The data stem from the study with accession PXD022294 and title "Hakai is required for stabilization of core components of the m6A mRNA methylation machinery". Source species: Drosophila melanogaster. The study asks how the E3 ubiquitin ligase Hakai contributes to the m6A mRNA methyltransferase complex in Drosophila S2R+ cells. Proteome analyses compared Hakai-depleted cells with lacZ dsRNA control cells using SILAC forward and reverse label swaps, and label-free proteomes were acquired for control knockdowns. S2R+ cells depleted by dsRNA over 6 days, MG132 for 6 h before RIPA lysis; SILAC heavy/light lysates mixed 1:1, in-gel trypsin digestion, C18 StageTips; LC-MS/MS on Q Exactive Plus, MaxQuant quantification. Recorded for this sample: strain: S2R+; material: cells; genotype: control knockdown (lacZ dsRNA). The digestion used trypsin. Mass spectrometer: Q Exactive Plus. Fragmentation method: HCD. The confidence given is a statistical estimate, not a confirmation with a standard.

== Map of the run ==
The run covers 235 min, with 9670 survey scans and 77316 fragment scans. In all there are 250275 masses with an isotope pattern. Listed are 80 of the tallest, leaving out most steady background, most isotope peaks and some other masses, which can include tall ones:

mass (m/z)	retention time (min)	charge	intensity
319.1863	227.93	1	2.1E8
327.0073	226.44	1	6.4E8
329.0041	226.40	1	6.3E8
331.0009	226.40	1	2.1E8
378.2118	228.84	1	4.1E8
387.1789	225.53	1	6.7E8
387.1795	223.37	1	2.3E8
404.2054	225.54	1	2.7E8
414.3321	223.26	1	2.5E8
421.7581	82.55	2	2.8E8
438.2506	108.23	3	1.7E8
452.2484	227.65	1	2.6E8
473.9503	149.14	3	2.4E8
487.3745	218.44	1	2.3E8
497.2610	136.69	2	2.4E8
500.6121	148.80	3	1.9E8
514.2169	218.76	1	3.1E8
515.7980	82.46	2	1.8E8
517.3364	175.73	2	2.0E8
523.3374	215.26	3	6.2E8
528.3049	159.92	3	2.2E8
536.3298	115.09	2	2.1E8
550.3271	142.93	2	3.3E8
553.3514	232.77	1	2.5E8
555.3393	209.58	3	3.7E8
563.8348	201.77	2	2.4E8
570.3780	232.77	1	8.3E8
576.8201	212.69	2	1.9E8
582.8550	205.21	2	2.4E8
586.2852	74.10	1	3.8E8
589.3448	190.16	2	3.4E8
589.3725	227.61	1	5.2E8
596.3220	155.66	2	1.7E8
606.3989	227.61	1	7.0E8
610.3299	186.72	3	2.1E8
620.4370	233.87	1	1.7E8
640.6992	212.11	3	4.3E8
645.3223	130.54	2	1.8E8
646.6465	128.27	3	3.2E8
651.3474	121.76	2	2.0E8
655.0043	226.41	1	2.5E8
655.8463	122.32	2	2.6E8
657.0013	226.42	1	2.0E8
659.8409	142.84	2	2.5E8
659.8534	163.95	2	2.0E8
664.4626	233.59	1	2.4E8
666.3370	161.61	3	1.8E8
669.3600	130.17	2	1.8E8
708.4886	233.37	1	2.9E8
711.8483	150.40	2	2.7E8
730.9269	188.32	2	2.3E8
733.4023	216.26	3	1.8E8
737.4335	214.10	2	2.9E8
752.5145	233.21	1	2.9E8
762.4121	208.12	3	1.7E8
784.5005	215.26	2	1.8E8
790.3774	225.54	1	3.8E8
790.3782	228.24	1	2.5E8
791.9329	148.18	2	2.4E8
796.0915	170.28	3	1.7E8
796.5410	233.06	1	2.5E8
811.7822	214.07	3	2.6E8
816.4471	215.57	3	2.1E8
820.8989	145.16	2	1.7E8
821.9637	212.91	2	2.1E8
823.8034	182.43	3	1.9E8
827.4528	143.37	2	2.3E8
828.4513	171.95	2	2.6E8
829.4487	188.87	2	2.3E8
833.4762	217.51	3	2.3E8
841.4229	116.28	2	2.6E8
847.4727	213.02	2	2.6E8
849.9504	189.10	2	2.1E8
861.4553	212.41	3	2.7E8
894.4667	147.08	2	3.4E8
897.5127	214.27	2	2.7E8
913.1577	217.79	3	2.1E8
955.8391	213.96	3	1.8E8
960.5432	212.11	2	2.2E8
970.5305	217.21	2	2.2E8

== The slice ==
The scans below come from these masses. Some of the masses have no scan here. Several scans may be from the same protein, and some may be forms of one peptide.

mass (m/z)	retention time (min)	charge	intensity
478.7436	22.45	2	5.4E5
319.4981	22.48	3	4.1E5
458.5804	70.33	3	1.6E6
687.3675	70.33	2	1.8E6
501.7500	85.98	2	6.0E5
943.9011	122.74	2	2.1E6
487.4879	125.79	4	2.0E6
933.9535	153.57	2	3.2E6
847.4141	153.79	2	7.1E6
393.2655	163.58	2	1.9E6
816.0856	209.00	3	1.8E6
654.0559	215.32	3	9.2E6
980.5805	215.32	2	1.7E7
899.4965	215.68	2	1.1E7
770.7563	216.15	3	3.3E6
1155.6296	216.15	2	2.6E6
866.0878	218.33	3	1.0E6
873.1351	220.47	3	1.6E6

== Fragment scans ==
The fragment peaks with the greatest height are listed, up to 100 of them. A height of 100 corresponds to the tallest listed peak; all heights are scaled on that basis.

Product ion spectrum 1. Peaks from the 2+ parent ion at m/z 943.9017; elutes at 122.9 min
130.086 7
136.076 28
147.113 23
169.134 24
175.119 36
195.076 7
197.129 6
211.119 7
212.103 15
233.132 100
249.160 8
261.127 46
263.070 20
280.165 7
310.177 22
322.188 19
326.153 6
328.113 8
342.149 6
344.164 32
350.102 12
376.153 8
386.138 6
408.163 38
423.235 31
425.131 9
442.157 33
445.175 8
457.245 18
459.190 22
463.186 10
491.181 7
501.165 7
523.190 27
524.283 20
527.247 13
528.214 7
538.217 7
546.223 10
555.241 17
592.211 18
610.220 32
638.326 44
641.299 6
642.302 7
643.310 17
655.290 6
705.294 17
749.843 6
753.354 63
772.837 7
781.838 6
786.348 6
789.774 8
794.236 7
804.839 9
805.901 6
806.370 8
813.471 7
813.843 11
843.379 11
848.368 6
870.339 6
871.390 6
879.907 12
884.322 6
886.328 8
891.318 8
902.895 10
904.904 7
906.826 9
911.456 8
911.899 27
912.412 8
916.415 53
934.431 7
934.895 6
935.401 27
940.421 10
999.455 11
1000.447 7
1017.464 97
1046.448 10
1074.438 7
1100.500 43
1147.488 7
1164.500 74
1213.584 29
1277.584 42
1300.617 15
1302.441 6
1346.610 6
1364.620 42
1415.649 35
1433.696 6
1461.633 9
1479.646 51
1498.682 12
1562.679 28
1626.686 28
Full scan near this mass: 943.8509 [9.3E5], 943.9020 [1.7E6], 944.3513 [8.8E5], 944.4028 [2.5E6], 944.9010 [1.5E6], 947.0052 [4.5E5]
Proposed sequence: MIM[Dioxidation]DSLM[Oxidation]TYDNTTFR
Chance of being right: 70%
Also possible: M[Dioxidation]IMDSLM[Oxidation]TYDNTTFR [20%]
The site of the modification is ambiguous.
Source protein: Protein DOP1 homolog (CG15099, A1ZBE8)
Marked peaks (first sequence):
136.076	immonium Y
175.119	y1+
233.132	int LM[Oxidation]-CO
261.127	int LM[Oxidation]
322.188	y2+
408.163	b3+
423.235	y3+
463.186	int DSLM[Oxidation]
523.190	b4+
524.283	y4+
592.211	b5-H2O+
610.220	b5+
638.326	y5+
705.294	b6-H2O+
753.354	y6+
870.339	b7+
911.899	precursor-CH4SO++
916.415	y7+
934.895	precursor-H2O++
999.455	y8-H2O+
1000.447	y8-NH3+
1017.464	y8+
1100.500	y9-CH4SO+
1164.500	y9+
1213.584	y10-CH4SO+
1277.584	y10+
1300.617	y11-CH4SO+
1346.610	y11-H2O+
1364.620	y11+
1415.649	y12-CH4SO+
1461.633	y12-H2O+
1479.646	y12+

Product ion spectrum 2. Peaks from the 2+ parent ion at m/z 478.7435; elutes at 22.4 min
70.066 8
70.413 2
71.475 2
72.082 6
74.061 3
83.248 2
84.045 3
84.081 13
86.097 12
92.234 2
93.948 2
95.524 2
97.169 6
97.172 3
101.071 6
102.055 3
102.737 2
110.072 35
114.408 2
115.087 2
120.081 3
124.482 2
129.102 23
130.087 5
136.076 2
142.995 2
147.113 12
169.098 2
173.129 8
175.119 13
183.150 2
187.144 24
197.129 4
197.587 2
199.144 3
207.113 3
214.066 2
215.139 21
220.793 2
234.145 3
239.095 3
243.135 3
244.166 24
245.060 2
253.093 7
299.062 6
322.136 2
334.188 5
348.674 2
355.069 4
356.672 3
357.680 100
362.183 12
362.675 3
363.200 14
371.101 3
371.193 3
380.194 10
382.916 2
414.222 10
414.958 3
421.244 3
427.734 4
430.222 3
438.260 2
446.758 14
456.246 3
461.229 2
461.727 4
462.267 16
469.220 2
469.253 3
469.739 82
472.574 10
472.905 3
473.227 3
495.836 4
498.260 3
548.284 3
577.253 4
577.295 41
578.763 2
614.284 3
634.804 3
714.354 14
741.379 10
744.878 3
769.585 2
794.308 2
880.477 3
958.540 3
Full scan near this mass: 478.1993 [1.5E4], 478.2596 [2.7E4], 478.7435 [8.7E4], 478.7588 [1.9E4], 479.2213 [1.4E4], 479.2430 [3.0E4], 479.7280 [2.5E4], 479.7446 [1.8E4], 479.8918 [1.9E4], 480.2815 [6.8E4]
Proposed sequence: ELHDVTSR
Chance of being right: 99%
Also possible: n/a
Source protein: Protein DOP1 homolog (CG15099, A1ZBE8)
Marked peaks:
72.082	immonium V
74.061	immonium T
84.045	immonium E-H2O
86.097	immonium L/I
102.055	a1+
110.072	immonium H
175.119	y1+
215.139	a2+
243.135	b2+
253.093	int HD
348.674	y6-H2O++
357.680	y6++
362.183	b3-H2O+
363.200	y3+
380.194	b3+
414.222	y7++
462.267	y4+
469.739	precursor-H2O++
577.295	y5+
714.354	y6+

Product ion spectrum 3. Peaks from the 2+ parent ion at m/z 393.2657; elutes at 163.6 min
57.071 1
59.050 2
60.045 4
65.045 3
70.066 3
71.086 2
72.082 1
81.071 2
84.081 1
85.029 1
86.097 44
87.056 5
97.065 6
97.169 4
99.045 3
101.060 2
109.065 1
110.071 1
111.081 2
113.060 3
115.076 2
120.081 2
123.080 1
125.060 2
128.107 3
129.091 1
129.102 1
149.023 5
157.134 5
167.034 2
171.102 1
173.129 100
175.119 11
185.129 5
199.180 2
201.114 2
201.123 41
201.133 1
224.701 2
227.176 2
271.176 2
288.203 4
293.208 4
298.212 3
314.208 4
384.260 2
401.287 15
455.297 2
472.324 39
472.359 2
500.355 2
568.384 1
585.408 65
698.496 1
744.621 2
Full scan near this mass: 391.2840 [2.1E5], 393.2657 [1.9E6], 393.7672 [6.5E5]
Proposed sequence: SLLALIR
Chance of being right: 85%
Also possible: SLLALLR [15%]
These differ only by I and L, which have the same mass.
Source protein: Protein DOP1 homolog (CG15099, A1ZBE8) (or a close relative)
Marked peaks (first sequence):
60.045	a1+
86.097	immonium L/I
157.134	int LA-CO
173.129	a2+
175.119	y1+
185.129	int LA
199.180	int LL-CO
201.123	b2+
227.176	int LL
271.176	y2-NH3+
288.203	y2+
293.208	y5++
298.212	int LLA
314.208	b3+
384.260	precursor-H2O++
401.287	y3+
455.297	y4-NH3+
472.324	y4+
568.384	y5-NH3+
585.408	y5+
698.496	y6+

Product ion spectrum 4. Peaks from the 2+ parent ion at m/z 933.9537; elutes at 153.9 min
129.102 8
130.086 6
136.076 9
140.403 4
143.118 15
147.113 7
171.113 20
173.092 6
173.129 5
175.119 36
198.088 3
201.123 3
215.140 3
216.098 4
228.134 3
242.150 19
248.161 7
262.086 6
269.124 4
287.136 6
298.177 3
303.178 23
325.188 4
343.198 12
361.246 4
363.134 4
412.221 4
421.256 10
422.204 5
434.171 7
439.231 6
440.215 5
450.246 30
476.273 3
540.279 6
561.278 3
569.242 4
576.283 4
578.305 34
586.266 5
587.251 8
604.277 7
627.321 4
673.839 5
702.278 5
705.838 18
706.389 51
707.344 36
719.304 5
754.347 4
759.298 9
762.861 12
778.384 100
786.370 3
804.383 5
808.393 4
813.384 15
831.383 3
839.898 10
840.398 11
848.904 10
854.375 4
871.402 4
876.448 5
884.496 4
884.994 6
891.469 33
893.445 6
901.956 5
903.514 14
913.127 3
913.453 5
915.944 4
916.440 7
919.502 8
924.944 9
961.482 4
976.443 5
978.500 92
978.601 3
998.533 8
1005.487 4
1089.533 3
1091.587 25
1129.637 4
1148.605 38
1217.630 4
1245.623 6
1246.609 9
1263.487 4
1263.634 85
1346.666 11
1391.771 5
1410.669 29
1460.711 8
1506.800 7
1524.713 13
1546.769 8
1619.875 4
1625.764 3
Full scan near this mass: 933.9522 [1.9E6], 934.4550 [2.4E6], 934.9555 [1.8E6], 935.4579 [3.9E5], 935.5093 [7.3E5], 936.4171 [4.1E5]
Proposed sequence: GIATNM[Oxidation]N[Deamidated]GLSIAEQFQR
Chance of being right: 99%
Also possible: n/a
Source protein: Protein DOP1 homolog (CG15099, A1ZBE8)
Marked peaks:
143.118	a2+
171.113	b2+
173.092	int AT
173.129	int LS-CO
175.119	y1+
198.088	int TN-H2O
201.123	int LS
216.098	int TN
242.150	b3+
262.086	int NM[Oxidation]
269.124	int ATN-H2O
287.136	int ATN
303.178	y2+
325.188	b4-H2O+
343.198	b4+
363.134	int TNM[Oxidation]
434.171	int ATNM[Oxidation]
439.231	b5-H2O+
440.215	b5-NH3+
450.246	y3+
540.279	b6-CH4SO+
561.278	y4-NH3+
576.283	a6+
578.305	y4+
586.266	b6-H2O+
587.251	b6-NH3+
604.277	b6+
673.839	y12-CH4SO++
702.278	b7-NH3+
705.838	y12++
707.344	y5+
719.304	b7+
754.347	y13-NH3++
759.298	b8-NH3+
762.861	y13++
778.384	y6+
804.383	y14-H2O++
813.384	y14++
839.898	y15-H2O++
840.398	y15-H2O++ iso1
848.904	y15++
871.402	b9-H2O+
891.469	y7+
901.956	precursor-CH4SO++
924.944	precursor-H2O++
961.482	y8-NH3+
976.443	b10+
978.500	y8+
1089.533	b11+
1091.587	y9+
1148.605	y10+
1245.623	y11-H2O+
1246.609	y11-NH3+
1263.634	y11+
1346.666	y12-CH4SO+
1410.669	y12+
1460.711	y13-CH4SO+
1524.713	y13+
1625.764	y14+

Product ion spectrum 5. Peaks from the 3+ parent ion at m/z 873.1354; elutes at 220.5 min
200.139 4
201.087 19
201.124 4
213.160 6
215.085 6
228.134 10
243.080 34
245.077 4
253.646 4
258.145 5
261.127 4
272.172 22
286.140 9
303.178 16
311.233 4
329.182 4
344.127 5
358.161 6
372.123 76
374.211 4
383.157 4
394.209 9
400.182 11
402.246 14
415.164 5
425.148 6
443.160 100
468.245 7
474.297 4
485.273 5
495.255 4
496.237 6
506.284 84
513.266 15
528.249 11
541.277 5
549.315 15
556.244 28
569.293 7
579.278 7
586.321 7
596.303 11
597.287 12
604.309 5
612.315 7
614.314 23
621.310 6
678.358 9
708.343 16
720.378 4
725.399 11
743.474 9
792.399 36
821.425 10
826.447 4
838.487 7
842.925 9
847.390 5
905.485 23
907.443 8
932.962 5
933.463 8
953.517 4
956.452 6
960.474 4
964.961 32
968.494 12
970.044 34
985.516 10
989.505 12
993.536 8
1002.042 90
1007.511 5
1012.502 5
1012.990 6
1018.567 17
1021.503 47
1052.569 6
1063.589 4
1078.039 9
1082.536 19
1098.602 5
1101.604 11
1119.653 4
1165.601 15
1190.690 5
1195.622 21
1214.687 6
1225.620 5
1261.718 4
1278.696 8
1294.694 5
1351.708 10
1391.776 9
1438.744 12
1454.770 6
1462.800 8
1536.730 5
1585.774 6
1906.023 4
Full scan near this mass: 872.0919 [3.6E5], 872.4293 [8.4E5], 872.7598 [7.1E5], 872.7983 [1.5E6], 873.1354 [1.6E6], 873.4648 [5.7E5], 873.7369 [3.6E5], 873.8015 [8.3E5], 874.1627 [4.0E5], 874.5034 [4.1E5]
Proposed sequence: DGLNLTPPAQFALLM[Oxidation]LLNEFVQR at M+1
Chance of being right: 99%
Also possible: n/a
Source protein: Protein DOP1 homolog (CG15099, A1ZBE8)
Marked peaks:
258.145	a3+
286.140	b3+
303.178	y2+
329.182	int NLT
374.211	int LLM[Oxidation]
383.157	b4-NH3+
394.209	int PPAQ
400.182	b4+
402.246	y3+
485.273	a5+
495.255	b5-H2O+
496.237	b5-NH3+
513.266	b5+
541.277	int PPAQF
549.315	y4+
586.321	a6+
596.303	b6-H2O+
597.287	b6-NH3+
612.315	int PPAQFA
614.314	b6+
678.358	y5+
792.399	y6+
905.485	y7+
953.517	y16++
970.044	y17-CH4SO++
989.505	b10-H2O+
993.536	y17-NH3++
1002.042	y17++
1007.511	b10+
1018.567	y8+
1052.569	y18++
1101.604	y9-CH4SO+
1165.601	y9+
1214.687	y10-CH4SO+
1225.620	b12+
1278.696	y10+
1391.776	y11+
1462.800	y12+
1906.023	y16+

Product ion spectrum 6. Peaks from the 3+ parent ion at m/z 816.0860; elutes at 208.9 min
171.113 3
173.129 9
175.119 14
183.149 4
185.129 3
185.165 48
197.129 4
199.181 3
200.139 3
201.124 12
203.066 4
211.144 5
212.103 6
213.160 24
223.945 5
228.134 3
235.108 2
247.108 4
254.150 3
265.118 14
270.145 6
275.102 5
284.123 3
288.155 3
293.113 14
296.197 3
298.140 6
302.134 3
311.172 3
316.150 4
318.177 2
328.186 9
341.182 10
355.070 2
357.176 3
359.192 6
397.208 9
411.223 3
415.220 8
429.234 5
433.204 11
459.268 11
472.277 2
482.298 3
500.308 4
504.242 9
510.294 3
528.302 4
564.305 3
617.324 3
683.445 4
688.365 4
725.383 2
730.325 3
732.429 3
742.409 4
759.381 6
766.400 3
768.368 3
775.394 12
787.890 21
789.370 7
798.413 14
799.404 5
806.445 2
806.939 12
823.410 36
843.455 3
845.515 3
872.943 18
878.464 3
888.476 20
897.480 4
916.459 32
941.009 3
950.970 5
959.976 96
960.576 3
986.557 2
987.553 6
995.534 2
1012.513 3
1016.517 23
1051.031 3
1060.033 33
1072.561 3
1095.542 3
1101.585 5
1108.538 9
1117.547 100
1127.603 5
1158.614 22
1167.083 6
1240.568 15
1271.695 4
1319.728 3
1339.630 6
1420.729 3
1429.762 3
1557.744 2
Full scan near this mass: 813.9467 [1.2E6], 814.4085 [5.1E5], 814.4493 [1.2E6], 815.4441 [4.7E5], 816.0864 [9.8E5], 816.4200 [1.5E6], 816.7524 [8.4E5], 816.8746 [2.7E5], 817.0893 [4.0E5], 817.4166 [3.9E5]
Proposed sequence: LVDSLSSVAGSC[Nethylmaleimide]LEQTTWLRR
Chance of being right: 99%
Also possible: n/a
Source protein: Protein DOP1 homolog (CG15099, A1ZBE8)
Marked peaks:
171.113	int VA
175.119	y1+
185.165	a2+
203.066	int DS
213.160	b2+
228.134	int VAG
284.123	int VDS-H2O
298.140	int DSL-H2O
302.134	int VDS
316.150	int DSL
328.186	b3+
397.208	b4-H2O+
415.220	b4+
500.308	a5+
510.294	b5-H2O+
528.302	b5+
759.381	y11++
787.890	y12++
823.410	y13++
872.943	y14++
916.459	y15++
950.970	y16-H2O++
959.976	y16++
1016.517	b11+
1051.031	y18-H2O++
1060.033	y18++
1072.561	y8-NH3+
1108.538	y19-H2O++
1117.547	y19++
1167.083	y20++
1557.744	y12-NH3+
Probably mixed in: SLSALGNVISALADGNK (2+), giving b2+ 201.124, b3+ 288.155, y3+ 318.177, b4+ 359.192, y4+ 433.204, b5+ 472.277, y5+ 504.242, y6+ 617.324, y7+ 688.365, b8+ 742.409, y8+ 775.394, y9+ 888.476, y10+ 987.553, y11+ 1101.585, y12+ 1158.614, y13+ 1271.695, y15+ 1429.762

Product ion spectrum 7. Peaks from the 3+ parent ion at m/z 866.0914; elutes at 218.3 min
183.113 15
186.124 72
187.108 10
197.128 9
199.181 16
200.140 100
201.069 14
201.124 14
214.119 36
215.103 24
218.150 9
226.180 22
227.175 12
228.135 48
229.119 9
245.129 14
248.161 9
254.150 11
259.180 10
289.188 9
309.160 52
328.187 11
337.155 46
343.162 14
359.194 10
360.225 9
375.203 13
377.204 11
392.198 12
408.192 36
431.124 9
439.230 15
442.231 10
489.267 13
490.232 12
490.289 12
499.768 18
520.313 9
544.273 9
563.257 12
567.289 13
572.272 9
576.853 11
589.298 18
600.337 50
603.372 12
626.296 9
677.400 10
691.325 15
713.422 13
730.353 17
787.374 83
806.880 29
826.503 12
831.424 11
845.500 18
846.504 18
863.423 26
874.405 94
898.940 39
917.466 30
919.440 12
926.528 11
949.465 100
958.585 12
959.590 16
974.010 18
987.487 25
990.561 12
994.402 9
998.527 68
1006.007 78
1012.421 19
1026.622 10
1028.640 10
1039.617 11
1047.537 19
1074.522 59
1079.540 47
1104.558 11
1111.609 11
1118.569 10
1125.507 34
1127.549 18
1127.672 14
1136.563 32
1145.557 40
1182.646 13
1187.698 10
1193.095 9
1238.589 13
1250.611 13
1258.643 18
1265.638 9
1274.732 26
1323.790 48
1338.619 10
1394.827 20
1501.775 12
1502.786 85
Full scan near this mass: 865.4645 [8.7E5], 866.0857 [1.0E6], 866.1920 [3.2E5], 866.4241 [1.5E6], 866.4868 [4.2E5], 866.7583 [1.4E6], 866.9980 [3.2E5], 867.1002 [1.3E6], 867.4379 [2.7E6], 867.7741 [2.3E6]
Proposed sequence: NVPFFYAC[Nethylmaleimide]SALLASLSGYQYTR
Chance of being right: 90%
Also possible: n/a
Source protein: Protein DOP1 homolog (CG15099, A1ZBE8)
Marked peaks:
186.124	a2+
214.119	b2+
359.194	int ASLS
392.198	int PFF
439.230	y3+
567.289	y4+
626.296	int PFFYA
730.353	y5+
787.374	y6+
874.405	y7+
987.487	y8+
1074.522	y9+
1127.549	y10-H2O+
1145.557	y10+
1258.643	y11+
1338.619	b11+

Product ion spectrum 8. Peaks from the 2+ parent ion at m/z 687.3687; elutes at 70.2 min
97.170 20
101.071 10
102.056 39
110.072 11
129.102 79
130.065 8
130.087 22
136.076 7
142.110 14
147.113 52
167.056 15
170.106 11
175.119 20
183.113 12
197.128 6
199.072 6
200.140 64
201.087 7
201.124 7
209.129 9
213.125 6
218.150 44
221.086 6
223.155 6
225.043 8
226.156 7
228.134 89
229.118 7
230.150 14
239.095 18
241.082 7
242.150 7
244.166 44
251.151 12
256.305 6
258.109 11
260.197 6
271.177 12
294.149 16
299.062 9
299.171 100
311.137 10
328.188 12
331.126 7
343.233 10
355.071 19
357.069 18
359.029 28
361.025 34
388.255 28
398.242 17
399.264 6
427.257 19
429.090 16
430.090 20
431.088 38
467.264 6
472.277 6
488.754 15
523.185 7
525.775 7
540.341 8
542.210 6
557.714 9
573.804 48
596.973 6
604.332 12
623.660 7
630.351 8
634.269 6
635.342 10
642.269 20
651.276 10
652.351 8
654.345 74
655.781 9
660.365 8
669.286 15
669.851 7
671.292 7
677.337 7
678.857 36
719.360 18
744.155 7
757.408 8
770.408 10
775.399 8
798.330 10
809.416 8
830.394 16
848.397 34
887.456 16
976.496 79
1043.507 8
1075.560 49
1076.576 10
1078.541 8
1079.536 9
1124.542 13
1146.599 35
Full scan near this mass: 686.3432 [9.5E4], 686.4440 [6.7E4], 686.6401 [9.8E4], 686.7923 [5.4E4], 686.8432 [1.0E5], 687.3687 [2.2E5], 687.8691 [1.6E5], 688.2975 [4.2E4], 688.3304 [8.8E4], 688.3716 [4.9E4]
Proposed sequence: NLAVKEDTDGLAK
Chance of being right: 99%
Also possible: n/a
Source protein: Protein DOP1 homolog (CG15099, A1ZBE8)
Marked peaks:
102.056	immonium E
129.102	y1-H2O+
130.087	y1-NH3+
147.113	y1+
200.140	a2+
201.124	y2-NH3+
218.150	y2+
228.134	b2+
242.150	int GLA
271.177	a3+
299.171	b3+
328.188	b6++
388.255	y4+
398.242	b4+
488.754	y9++
573.804	y11++
604.332	y6+
630.351	y12++
678.857	precursor-NH3++
719.360	y7+
770.408	b7+
830.394	y8-H2O+
848.397	y8+
976.496	y9+
1043.507	b10+
1075.560	y10+
1146.599	y11+
Probably mixed in: HEETTAEQEDEGEVEVPK (3+), giving y2+ 244.166, y3+ 343.233, y4+ 472.277, b6+ 669.286, y7+ 757.408, b7+ 798.330

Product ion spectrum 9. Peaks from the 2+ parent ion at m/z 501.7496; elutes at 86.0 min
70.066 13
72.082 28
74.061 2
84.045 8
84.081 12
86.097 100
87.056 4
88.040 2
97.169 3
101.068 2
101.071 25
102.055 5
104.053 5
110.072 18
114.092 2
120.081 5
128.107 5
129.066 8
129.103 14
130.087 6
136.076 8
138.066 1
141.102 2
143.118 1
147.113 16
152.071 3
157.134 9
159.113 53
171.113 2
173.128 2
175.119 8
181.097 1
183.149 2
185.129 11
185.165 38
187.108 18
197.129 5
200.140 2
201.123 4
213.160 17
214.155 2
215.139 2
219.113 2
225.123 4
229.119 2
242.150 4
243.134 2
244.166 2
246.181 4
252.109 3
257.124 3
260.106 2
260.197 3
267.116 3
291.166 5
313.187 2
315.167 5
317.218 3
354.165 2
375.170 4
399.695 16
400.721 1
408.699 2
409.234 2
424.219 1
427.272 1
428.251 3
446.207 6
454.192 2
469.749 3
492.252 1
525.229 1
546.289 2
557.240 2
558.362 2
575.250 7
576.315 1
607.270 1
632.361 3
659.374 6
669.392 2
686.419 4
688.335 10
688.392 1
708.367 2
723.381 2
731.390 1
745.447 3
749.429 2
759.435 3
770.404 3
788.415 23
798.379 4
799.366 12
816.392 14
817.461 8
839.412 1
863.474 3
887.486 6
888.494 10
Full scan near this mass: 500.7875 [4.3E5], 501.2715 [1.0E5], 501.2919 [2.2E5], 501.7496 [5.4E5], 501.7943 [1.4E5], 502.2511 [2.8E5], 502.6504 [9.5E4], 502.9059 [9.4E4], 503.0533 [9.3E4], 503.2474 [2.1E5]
Proposed sequence: SVQLEAC[Nethylmaleimide]K
Chance of being right: 99%
Also possible: n/a
Source protein: Protein DOP1 homolog (CG15099, A1ZBE8)
Marked peaks:
72.082	immonium V
84.045	immonium E-H2O
84.081	immonium K-NH3
86.097	immonium L/I
101.071	immonium Q
102.055	immonium E
129.103	y1-H2O+
130.087	y1-NH3+
147.113	y1+
159.113	a2+
187.108	b2+
214.155	int QL-CO
215.139	int LE-CO
225.123	int LE-H2O
242.150	int QL
243.134	int LE
315.167	b3+
375.170	y2+
399.695	y6-H2O++
408.699	y6++
428.251	b4+
446.207	y3+
557.240	y4-H2O+
575.250	y4+
688.335	y5+
798.379	y6-H2O+
799.366	y6-NH3+
816.392	y6+
Probably mixed in: IAMQQAIVK (2+), giving b2+ 185.129, y2+ 246.181, y5+ 558.362, y6+ 686.419, y7+ 817.461, y8+ 888.494

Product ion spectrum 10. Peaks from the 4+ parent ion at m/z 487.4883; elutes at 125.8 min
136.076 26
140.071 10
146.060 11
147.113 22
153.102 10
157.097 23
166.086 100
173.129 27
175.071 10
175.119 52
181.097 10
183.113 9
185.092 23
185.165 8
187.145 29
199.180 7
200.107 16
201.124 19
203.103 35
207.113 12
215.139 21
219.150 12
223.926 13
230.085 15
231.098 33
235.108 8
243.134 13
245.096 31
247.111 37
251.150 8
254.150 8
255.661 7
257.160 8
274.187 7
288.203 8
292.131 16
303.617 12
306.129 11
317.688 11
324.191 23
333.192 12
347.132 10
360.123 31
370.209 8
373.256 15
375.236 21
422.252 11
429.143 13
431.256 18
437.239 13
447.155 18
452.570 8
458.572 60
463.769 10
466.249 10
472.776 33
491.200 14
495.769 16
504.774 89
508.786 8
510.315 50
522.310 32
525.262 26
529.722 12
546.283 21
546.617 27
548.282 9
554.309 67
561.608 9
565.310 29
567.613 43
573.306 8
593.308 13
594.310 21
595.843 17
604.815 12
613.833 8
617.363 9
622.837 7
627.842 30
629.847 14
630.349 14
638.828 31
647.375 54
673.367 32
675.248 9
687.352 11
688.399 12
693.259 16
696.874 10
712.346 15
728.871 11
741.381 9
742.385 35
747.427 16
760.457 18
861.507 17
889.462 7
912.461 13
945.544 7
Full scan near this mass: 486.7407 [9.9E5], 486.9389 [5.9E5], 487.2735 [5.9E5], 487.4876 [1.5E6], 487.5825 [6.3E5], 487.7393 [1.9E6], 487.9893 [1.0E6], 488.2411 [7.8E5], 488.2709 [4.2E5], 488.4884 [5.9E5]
Proposed sequence: VMPM[Dioxidation]DSFVM[Oxidation]TLHHVVR
Chance of being right: 55%
Also possible: VM[Dioxidation]PMDSFVM[Oxidation]TLHHVVR [35%]
The site of the modification is ambiguous.
Source protein: Protein DOP1 homolog (CG15099, A1ZBE8)
Marked peaks (first sequence):
175.119	y1+
255.661	y4++
257.160	y2-NH3+
274.187	y2+
324.191	y5++
373.256	y3+
422.252	y7-H2O++
431.256	y7++
472.776	y8-CH4SO++
491.200	b4+
495.769	y8-H2O++
504.774	y8++
510.315	y4+
522.310	y9-CH4SO++
554.309	y9++
595.843	y10-CH4SO++
627.842	y10++
630.349	y5-NH3+
647.375	y5+
675.248	b6-H2O+
693.259	b6+
696.874	y12-CH4SO++
728.871	y12++
760.457	y6+
861.507	y7+

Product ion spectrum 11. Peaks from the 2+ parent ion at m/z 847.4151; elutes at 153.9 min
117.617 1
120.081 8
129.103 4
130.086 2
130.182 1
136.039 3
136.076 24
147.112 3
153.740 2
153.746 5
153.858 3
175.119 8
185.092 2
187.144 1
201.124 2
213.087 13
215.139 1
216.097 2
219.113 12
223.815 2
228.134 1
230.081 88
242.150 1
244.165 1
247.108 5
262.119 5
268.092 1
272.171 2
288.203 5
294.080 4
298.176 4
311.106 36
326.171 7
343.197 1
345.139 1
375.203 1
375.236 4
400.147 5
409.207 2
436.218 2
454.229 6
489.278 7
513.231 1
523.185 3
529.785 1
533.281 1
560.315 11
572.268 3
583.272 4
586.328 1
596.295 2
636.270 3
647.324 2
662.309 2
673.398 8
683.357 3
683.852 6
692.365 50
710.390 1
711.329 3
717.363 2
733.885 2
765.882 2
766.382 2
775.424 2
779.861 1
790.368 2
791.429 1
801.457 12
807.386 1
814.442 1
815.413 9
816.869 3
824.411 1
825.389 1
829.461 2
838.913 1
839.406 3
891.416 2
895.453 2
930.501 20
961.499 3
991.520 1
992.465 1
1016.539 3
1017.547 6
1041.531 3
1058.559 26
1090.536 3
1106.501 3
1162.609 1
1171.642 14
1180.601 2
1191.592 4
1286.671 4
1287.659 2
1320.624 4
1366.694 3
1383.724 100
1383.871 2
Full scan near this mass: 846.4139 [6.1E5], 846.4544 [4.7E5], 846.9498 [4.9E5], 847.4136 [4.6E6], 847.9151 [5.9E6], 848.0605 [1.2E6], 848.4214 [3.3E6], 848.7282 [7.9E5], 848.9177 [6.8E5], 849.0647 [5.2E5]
Proposed sequence: YM[Oxidation]PDIQEQLANSLR
Chance of being right: 99%
Also possible: n/a
Source protein: Protein DOP1 homolog (CG15099, A1ZBE8)
Marked peaks:
136.076	immonium Y
175.119	y1+
185.092	int PD-CO
201.124	int SL
213.087	int PD
242.150	int IQ
247.108	b2-CH4SO+
288.203	y2+
311.106	b2+
326.171	int PDI
375.236	y3+
454.229	int PDIQ
489.278	y4+
523.185	b4+
529.785	y9++
560.315	y5+
572.268	b5-CH4SO+
583.272	int PDIQE
586.328	y10++
636.270	b5+
673.398	y6+
683.357	y12-H2O++
683.852	y12-NH3++
692.365	y12++
711.329	int PDIQEQ
733.885	y13-CH4SO++
765.882	y13++
766.382	y13++ iso1
801.457	y7+
815.413	precursor-CH4SO++
930.501	y8+
1041.531	y9-NH3+
1058.559	y9+
1171.642	y10+
1286.671	y11+
1366.694	y12-NH3+
1383.724	y12+

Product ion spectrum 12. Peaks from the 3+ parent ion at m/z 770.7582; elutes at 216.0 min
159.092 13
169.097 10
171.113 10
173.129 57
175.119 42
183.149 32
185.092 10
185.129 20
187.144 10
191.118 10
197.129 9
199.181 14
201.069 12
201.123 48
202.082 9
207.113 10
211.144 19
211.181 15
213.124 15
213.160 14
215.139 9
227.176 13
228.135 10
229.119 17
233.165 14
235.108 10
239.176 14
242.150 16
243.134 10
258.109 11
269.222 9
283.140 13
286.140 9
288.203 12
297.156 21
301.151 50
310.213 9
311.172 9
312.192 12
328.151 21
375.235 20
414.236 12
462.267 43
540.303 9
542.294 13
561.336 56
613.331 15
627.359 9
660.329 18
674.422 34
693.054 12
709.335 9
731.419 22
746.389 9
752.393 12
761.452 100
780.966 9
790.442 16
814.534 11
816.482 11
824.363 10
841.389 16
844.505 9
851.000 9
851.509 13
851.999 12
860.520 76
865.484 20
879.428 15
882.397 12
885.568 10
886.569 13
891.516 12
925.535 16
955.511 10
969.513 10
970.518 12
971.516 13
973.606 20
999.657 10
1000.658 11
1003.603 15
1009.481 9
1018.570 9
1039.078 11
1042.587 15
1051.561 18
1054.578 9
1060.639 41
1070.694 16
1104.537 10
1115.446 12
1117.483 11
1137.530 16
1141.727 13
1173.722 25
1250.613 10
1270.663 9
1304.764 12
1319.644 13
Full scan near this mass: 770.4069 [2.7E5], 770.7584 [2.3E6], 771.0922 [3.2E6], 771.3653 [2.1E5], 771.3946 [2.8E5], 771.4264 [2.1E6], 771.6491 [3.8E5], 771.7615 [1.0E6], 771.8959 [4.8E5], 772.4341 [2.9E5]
Proposed sequence: NSVLQAC[Nethylmaleimide]PAQLSLVSLVSSIR
Chance of being right: 90%
Also possible: n/a
Source protein: Protein DOP1 homolog (CG15099, A1ZBE8)
Marked peaks:
175.119	y1+
202.082	b2+
283.140	b3-H2O+
288.203	y2+
297.156	int PAQ
301.151	b3+
375.235	y3+
414.236	b4+
462.267	y4+
542.294	b5+
561.336	y5+
613.331	b6+
674.422	y6+
761.452	y7+
824.363	b7-NH3+
841.389	b7+
860.520	y8+
973.606	y9+
1009.481	b9+
1060.639	y10+
1137.530	b10+
1173.722	y11+
1250.613	b11+
1319.644	b12-H2O+

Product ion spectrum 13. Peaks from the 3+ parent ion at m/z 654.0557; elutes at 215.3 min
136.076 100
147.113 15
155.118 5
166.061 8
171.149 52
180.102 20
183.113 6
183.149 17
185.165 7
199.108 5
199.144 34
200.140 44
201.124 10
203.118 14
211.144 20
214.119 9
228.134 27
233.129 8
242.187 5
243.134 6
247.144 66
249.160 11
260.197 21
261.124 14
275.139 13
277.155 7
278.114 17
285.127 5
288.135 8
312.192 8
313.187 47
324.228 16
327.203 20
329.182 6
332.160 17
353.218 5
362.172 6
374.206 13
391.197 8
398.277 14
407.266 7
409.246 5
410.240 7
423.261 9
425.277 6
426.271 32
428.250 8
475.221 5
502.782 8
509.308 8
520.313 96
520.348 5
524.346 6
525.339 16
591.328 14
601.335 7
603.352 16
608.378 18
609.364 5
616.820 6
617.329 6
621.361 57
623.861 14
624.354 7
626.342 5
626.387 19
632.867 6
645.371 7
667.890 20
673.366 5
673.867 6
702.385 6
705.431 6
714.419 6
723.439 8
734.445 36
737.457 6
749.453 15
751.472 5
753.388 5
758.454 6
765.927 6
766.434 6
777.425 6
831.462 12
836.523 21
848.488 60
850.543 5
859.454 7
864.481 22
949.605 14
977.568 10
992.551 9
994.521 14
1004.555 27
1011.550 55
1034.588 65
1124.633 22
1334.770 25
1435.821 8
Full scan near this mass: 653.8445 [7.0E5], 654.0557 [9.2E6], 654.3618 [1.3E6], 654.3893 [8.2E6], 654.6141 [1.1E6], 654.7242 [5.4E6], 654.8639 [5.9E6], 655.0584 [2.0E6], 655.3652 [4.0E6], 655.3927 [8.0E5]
Proposed sequence: VVNIVTPLLYNITPYLK
Chance of being right: 99%
Also possible: n/a
Source protein: Protein DOP1 homolog (CG15099, A1ZBE8)
Marked peaks:
136.076	immonium Y
147.113	y1+
171.149	a2+
183.113	int VT-H2O
183.149	int PL-CO
199.108	int TP
199.144	b2+
200.140	int NI-CO
201.124	int VT
211.144	int PL
214.119	int VN
228.134	int NI
233.129	int PY-CO
242.187	y2-H2O+
249.160	int LY-CO
260.197	y2+
261.124	int PY
277.155	int LY
278.114	int YN
312.192	int TPL
313.187	b3+
324.228	int PLL
327.203	int VNI
329.182	int NIT
362.172	int TPY
374.206	int PYL
391.197	int LYN
398.277	a4+
409.246	b4-NH3+
423.261	y3+
425.277	int TPLL
426.271	b4+
428.250	int NIVT
520.313	y4+
525.339	b5+
601.335	int PLLYN
603.352	y5-H2O+
608.378	b6-H2O+
609.364	b6-NH3+
621.361	y5+
626.387	b6+
667.890	y11++
705.431	b7-H2O+
714.419	int PLLYNI
723.439	b7+
734.445	y6+
831.462	y7-NH3+
836.523	b8+
848.488	y7+
949.605	b9+
994.521	y8-NH3+
1011.550	y8+
1124.633	y9+
1334.770	y11+
1435.821	y12+

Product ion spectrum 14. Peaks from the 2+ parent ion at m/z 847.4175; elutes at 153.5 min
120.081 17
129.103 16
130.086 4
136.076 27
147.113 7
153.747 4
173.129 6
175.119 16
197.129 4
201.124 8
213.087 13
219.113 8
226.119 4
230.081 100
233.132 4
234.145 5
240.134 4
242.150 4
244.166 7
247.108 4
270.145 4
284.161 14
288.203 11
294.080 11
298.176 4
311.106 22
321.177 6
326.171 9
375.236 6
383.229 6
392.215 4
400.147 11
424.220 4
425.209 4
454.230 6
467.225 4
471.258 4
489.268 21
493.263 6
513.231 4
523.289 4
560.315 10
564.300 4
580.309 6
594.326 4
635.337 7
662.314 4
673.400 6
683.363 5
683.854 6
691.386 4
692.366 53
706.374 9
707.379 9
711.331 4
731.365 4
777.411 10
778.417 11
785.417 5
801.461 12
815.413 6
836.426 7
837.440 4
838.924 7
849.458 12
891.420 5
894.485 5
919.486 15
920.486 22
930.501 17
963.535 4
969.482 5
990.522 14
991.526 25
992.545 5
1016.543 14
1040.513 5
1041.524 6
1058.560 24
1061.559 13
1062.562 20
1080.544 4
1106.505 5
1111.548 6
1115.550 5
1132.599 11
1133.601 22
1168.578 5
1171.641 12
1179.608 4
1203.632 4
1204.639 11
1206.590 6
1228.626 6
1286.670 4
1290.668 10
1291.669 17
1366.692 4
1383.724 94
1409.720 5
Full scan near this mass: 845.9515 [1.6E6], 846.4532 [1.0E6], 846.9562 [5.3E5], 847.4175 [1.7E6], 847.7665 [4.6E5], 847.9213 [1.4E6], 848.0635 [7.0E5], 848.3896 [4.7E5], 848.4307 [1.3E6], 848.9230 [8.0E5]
The same precursor as scan 11 and at about the same time. The peaks in common include scan 11's y6+, y7+, y8+, y9+, y10+, y11+, y12+ and y12++.
Proposed sequence: YM[Oxidation]PDIQEQLANSLR
Chance of being right: 99%
Also possible: n/a
Source protein: Protein DOP1 homolog (CG15099, A1ZBE8)
Marked peaks:
136.076	immonium Y
175.119	y1+
247.108	b2-CH4SO+
288.203	y2+
311.106	b2+
326.171	int PDI
375.236	y3+
454.230	int PDIQ
560.315	y5+
673.400	y6+
683.363	y12-H2O++
683.854	y12-NH3++
692.366	y12++
711.331	int PDIQEQ
801.461	y7+
815.413	precursor-CH4SO++
930.501	y8+
1041.524	y9-NH3+
1058.560	y9+
1171.641	y10+
1286.670	y11+
1366.692	y12-NH3+
1383.724	y12+
Probably mixed in: LSTVSAAAAAAAAAATASSK (2+), giving y1+ 147.113, b2+ 201.124, y2+ 234.145, y3+ 321.177, y4+ 392.215, y5+ 493.263, y6+ 564.300, y7+ 635.337, y8+ 706.374, y9+ 777.411, y11+ 919.486, y12+ 990.522, y13+ 1061.559, y14+ 1132.599, y15+ 1203.632, y16+ 1290.668

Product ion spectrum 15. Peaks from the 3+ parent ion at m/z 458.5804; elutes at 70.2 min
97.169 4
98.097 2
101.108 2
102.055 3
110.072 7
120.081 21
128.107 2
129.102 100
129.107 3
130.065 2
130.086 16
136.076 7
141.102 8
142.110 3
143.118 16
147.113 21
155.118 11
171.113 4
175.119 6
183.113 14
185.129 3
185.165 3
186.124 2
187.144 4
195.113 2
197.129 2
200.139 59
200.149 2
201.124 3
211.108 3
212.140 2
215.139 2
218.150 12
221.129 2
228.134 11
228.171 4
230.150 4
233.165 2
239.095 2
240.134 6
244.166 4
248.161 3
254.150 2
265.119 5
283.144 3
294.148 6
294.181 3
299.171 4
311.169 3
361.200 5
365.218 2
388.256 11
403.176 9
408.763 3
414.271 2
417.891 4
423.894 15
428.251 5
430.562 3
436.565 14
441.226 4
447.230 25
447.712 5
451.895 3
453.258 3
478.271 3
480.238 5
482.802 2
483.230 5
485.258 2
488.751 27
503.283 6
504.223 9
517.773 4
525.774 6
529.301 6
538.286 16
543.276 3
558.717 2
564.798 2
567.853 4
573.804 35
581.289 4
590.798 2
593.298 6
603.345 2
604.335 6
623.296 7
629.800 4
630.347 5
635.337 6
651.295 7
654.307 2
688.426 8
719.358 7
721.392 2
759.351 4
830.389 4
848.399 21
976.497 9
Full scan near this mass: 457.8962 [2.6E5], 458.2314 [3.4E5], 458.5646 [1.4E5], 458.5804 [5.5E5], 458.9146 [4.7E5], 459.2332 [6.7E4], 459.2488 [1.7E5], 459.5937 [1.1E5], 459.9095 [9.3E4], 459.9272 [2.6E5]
Same neutral mass as scan 8, at another charge and at about the same time. Recurring here: scan 8's y4+, y6+, y7+, y8+, y9+, y9++, y11++ and y12++.
Proposed sequence: NLAVKEDTDGLAK
Chance of being right: 99%
Also possible: n/a
Source protein: Protein DOP1 homolog (CG15099, A1ZBE8)
Marked peaks:
101.108	immonium K
102.055	immonium E
129.102	y1-H2O+
130.086	y1-NH3+
147.113	y1+
200.139	a2+
201.124	y2-NH3+
211.108	b2-NH3+
218.150	y2+
228.134	b2+
299.171	b3+
388.256	y4+
428.251	int AVKE
480.238	y9-NH3++
488.751	y9++
503.283	y5+
538.286	y10++
564.798	y11-H2O++
573.804	y11++
604.335	y6+
630.347	y12++
719.358	y7+
830.389	y8-H2O+
848.399	y8+
976.497	y9+
Probably mixed in: RMDTFKDAIM[Oxidation]K (3+), giving y2+ 294.148, b3+ 403.176, y4+ 478.271, b4+ 504.223, y5+ 593.298, b5+ 651.295, y6+ 721.392

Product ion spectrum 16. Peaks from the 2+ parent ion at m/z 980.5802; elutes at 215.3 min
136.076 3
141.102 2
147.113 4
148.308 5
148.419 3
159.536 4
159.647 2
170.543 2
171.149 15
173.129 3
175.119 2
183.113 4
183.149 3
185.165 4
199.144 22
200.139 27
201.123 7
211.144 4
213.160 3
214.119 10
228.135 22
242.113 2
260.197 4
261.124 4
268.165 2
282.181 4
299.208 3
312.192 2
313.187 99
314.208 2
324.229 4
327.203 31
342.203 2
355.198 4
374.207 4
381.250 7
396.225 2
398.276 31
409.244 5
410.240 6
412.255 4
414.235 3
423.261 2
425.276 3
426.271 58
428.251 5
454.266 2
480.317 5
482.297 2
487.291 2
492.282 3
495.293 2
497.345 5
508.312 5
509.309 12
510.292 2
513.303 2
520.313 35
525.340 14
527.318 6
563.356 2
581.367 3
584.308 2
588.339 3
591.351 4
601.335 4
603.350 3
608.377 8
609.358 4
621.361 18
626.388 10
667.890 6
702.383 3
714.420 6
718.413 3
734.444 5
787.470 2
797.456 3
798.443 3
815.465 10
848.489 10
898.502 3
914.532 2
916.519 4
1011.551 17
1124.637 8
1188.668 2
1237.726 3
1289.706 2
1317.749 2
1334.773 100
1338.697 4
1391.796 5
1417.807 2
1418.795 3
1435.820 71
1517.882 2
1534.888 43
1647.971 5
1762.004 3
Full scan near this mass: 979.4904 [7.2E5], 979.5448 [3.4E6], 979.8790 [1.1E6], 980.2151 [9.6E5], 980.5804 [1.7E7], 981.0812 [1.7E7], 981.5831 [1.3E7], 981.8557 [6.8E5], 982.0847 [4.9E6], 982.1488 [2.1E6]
Same neutral mass as scan 13, at another charge and at about the same time. The peaks in common include scan 13's y5+, y6+, y7+, y8+, y9+, y11+, y11++ and y12+.
Proposed sequence: VVNIVTPLLYNITPYLK
Chance of being right: 99%
Also possible: n/a
Source protein: Protein DOP1 homolog (CG15099, A1ZBE8)
Marked peaks:
136.076	immonium Y
147.113	y1+
171.149	a2+
173.129	int VT-CO
183.113	int VT-H2O
183.149	int PL-CO
185.165	int IV-CO
199.144	b2+
200.139	int NI-CO
201.123	int VT
211.144	int PL
213.160	int IV
214.119	int VN
228.135	int NI
260.197	y2+
261.124	int PY
312.192	int TPL
313.187	b3+
314.208	int IVT
324.229	int PLL
327.203	int VNI
374.207	int PYL
398.276	a4+
409.244	b4-NH3+
423.261	y3+
425.276	int TPLL
426.271	b4+
428.251	int NIVT
487.291	int PLLY
497.345	a5+
508.312	b5-NH3+
520.313	y4+
525.340	b5+
601.335	int PLLYN
603.350	y5-H2O+
608.377	b6-H2O+
609.358	b6-NH3+
621.361	y5+
626.388	b6+
667.890	y11++
714.420	int PLLYNI
718.413	y12++
734.444	y6+
848.489	y7+
1011.551	y8+
1124.637	y9+
1237.726	y10+
1317.749	y11-NH3+
1334.773	y11+
1417.807	y12-H2O+
1418.795	y12-NH3+
1435.820	y12+
1534.888	y13+
1647.971	y14+
1762.004	y15+

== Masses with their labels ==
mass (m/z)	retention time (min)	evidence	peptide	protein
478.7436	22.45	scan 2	ELHDVTSR	CG15099
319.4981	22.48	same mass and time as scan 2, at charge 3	ELHDVTSR	CG15099
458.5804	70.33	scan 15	NLAVKEDTDGLAK	CG15099
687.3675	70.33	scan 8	NLAVKEDTDGLAK	CG15099
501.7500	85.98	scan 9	SVQLEAC[Nethylmaleimide]K	CG15099
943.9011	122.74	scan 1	MIM[Dioxidation]DSLM[Oxidation]TYDNTTFR (site uncertain)	CG15099
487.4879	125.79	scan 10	VMPM[Dioxidation]DSFVM[Oxidation]TLHHVVR (site uncertain)	CG15099
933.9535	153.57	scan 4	GIATNM[Oxidation]N[Deamidated]GLSIAEQFQR	CG15099
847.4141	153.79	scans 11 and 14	YM[Oxidation]PDIQEQLANSLR	CG15099
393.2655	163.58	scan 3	SLLALIR	CG15099 (or a close relative)
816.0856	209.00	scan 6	LVDSLSSVAGSC[Nethylmaleimide]LEQTTWLRR	CG15099
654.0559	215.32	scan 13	VVNIVTPLLYNITPYLK	CG15099
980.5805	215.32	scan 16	VVNIVTPLLYNITPYLK	CG15099
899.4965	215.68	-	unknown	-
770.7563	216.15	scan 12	NSVLQAC[Nethylmaleimide]PAQLSLVSLVSSIR	CG15099
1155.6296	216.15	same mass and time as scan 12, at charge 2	NSVLQAC[Nethylmaleimide]PAQLSLVSLVSSIR	CG15099
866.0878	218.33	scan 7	NVPFFYAC[Nethylmaleimide]SALLASLSGYQYTR	CG15099
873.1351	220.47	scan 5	DGLNLTPPAQFALLM[Oxidation]LLNEFVQR at M+1	CG15099

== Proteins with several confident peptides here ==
- Scans 1, 2, 3, 4, 5, 6, 7, 8, 9, 10, 11, 12, 13, 14, 15 and 16: 13 peptides of Protein DOP1 homolog (CG15099, A1ZBE8). These scans cover residues 1989-2042, 2082-2111, 2125-2166, 2206-2222, 2228-2249, 2278-2292, 2341-2354 and 2446-2453 of its 2599 residues. 1 of the peptides could also come from a close relative.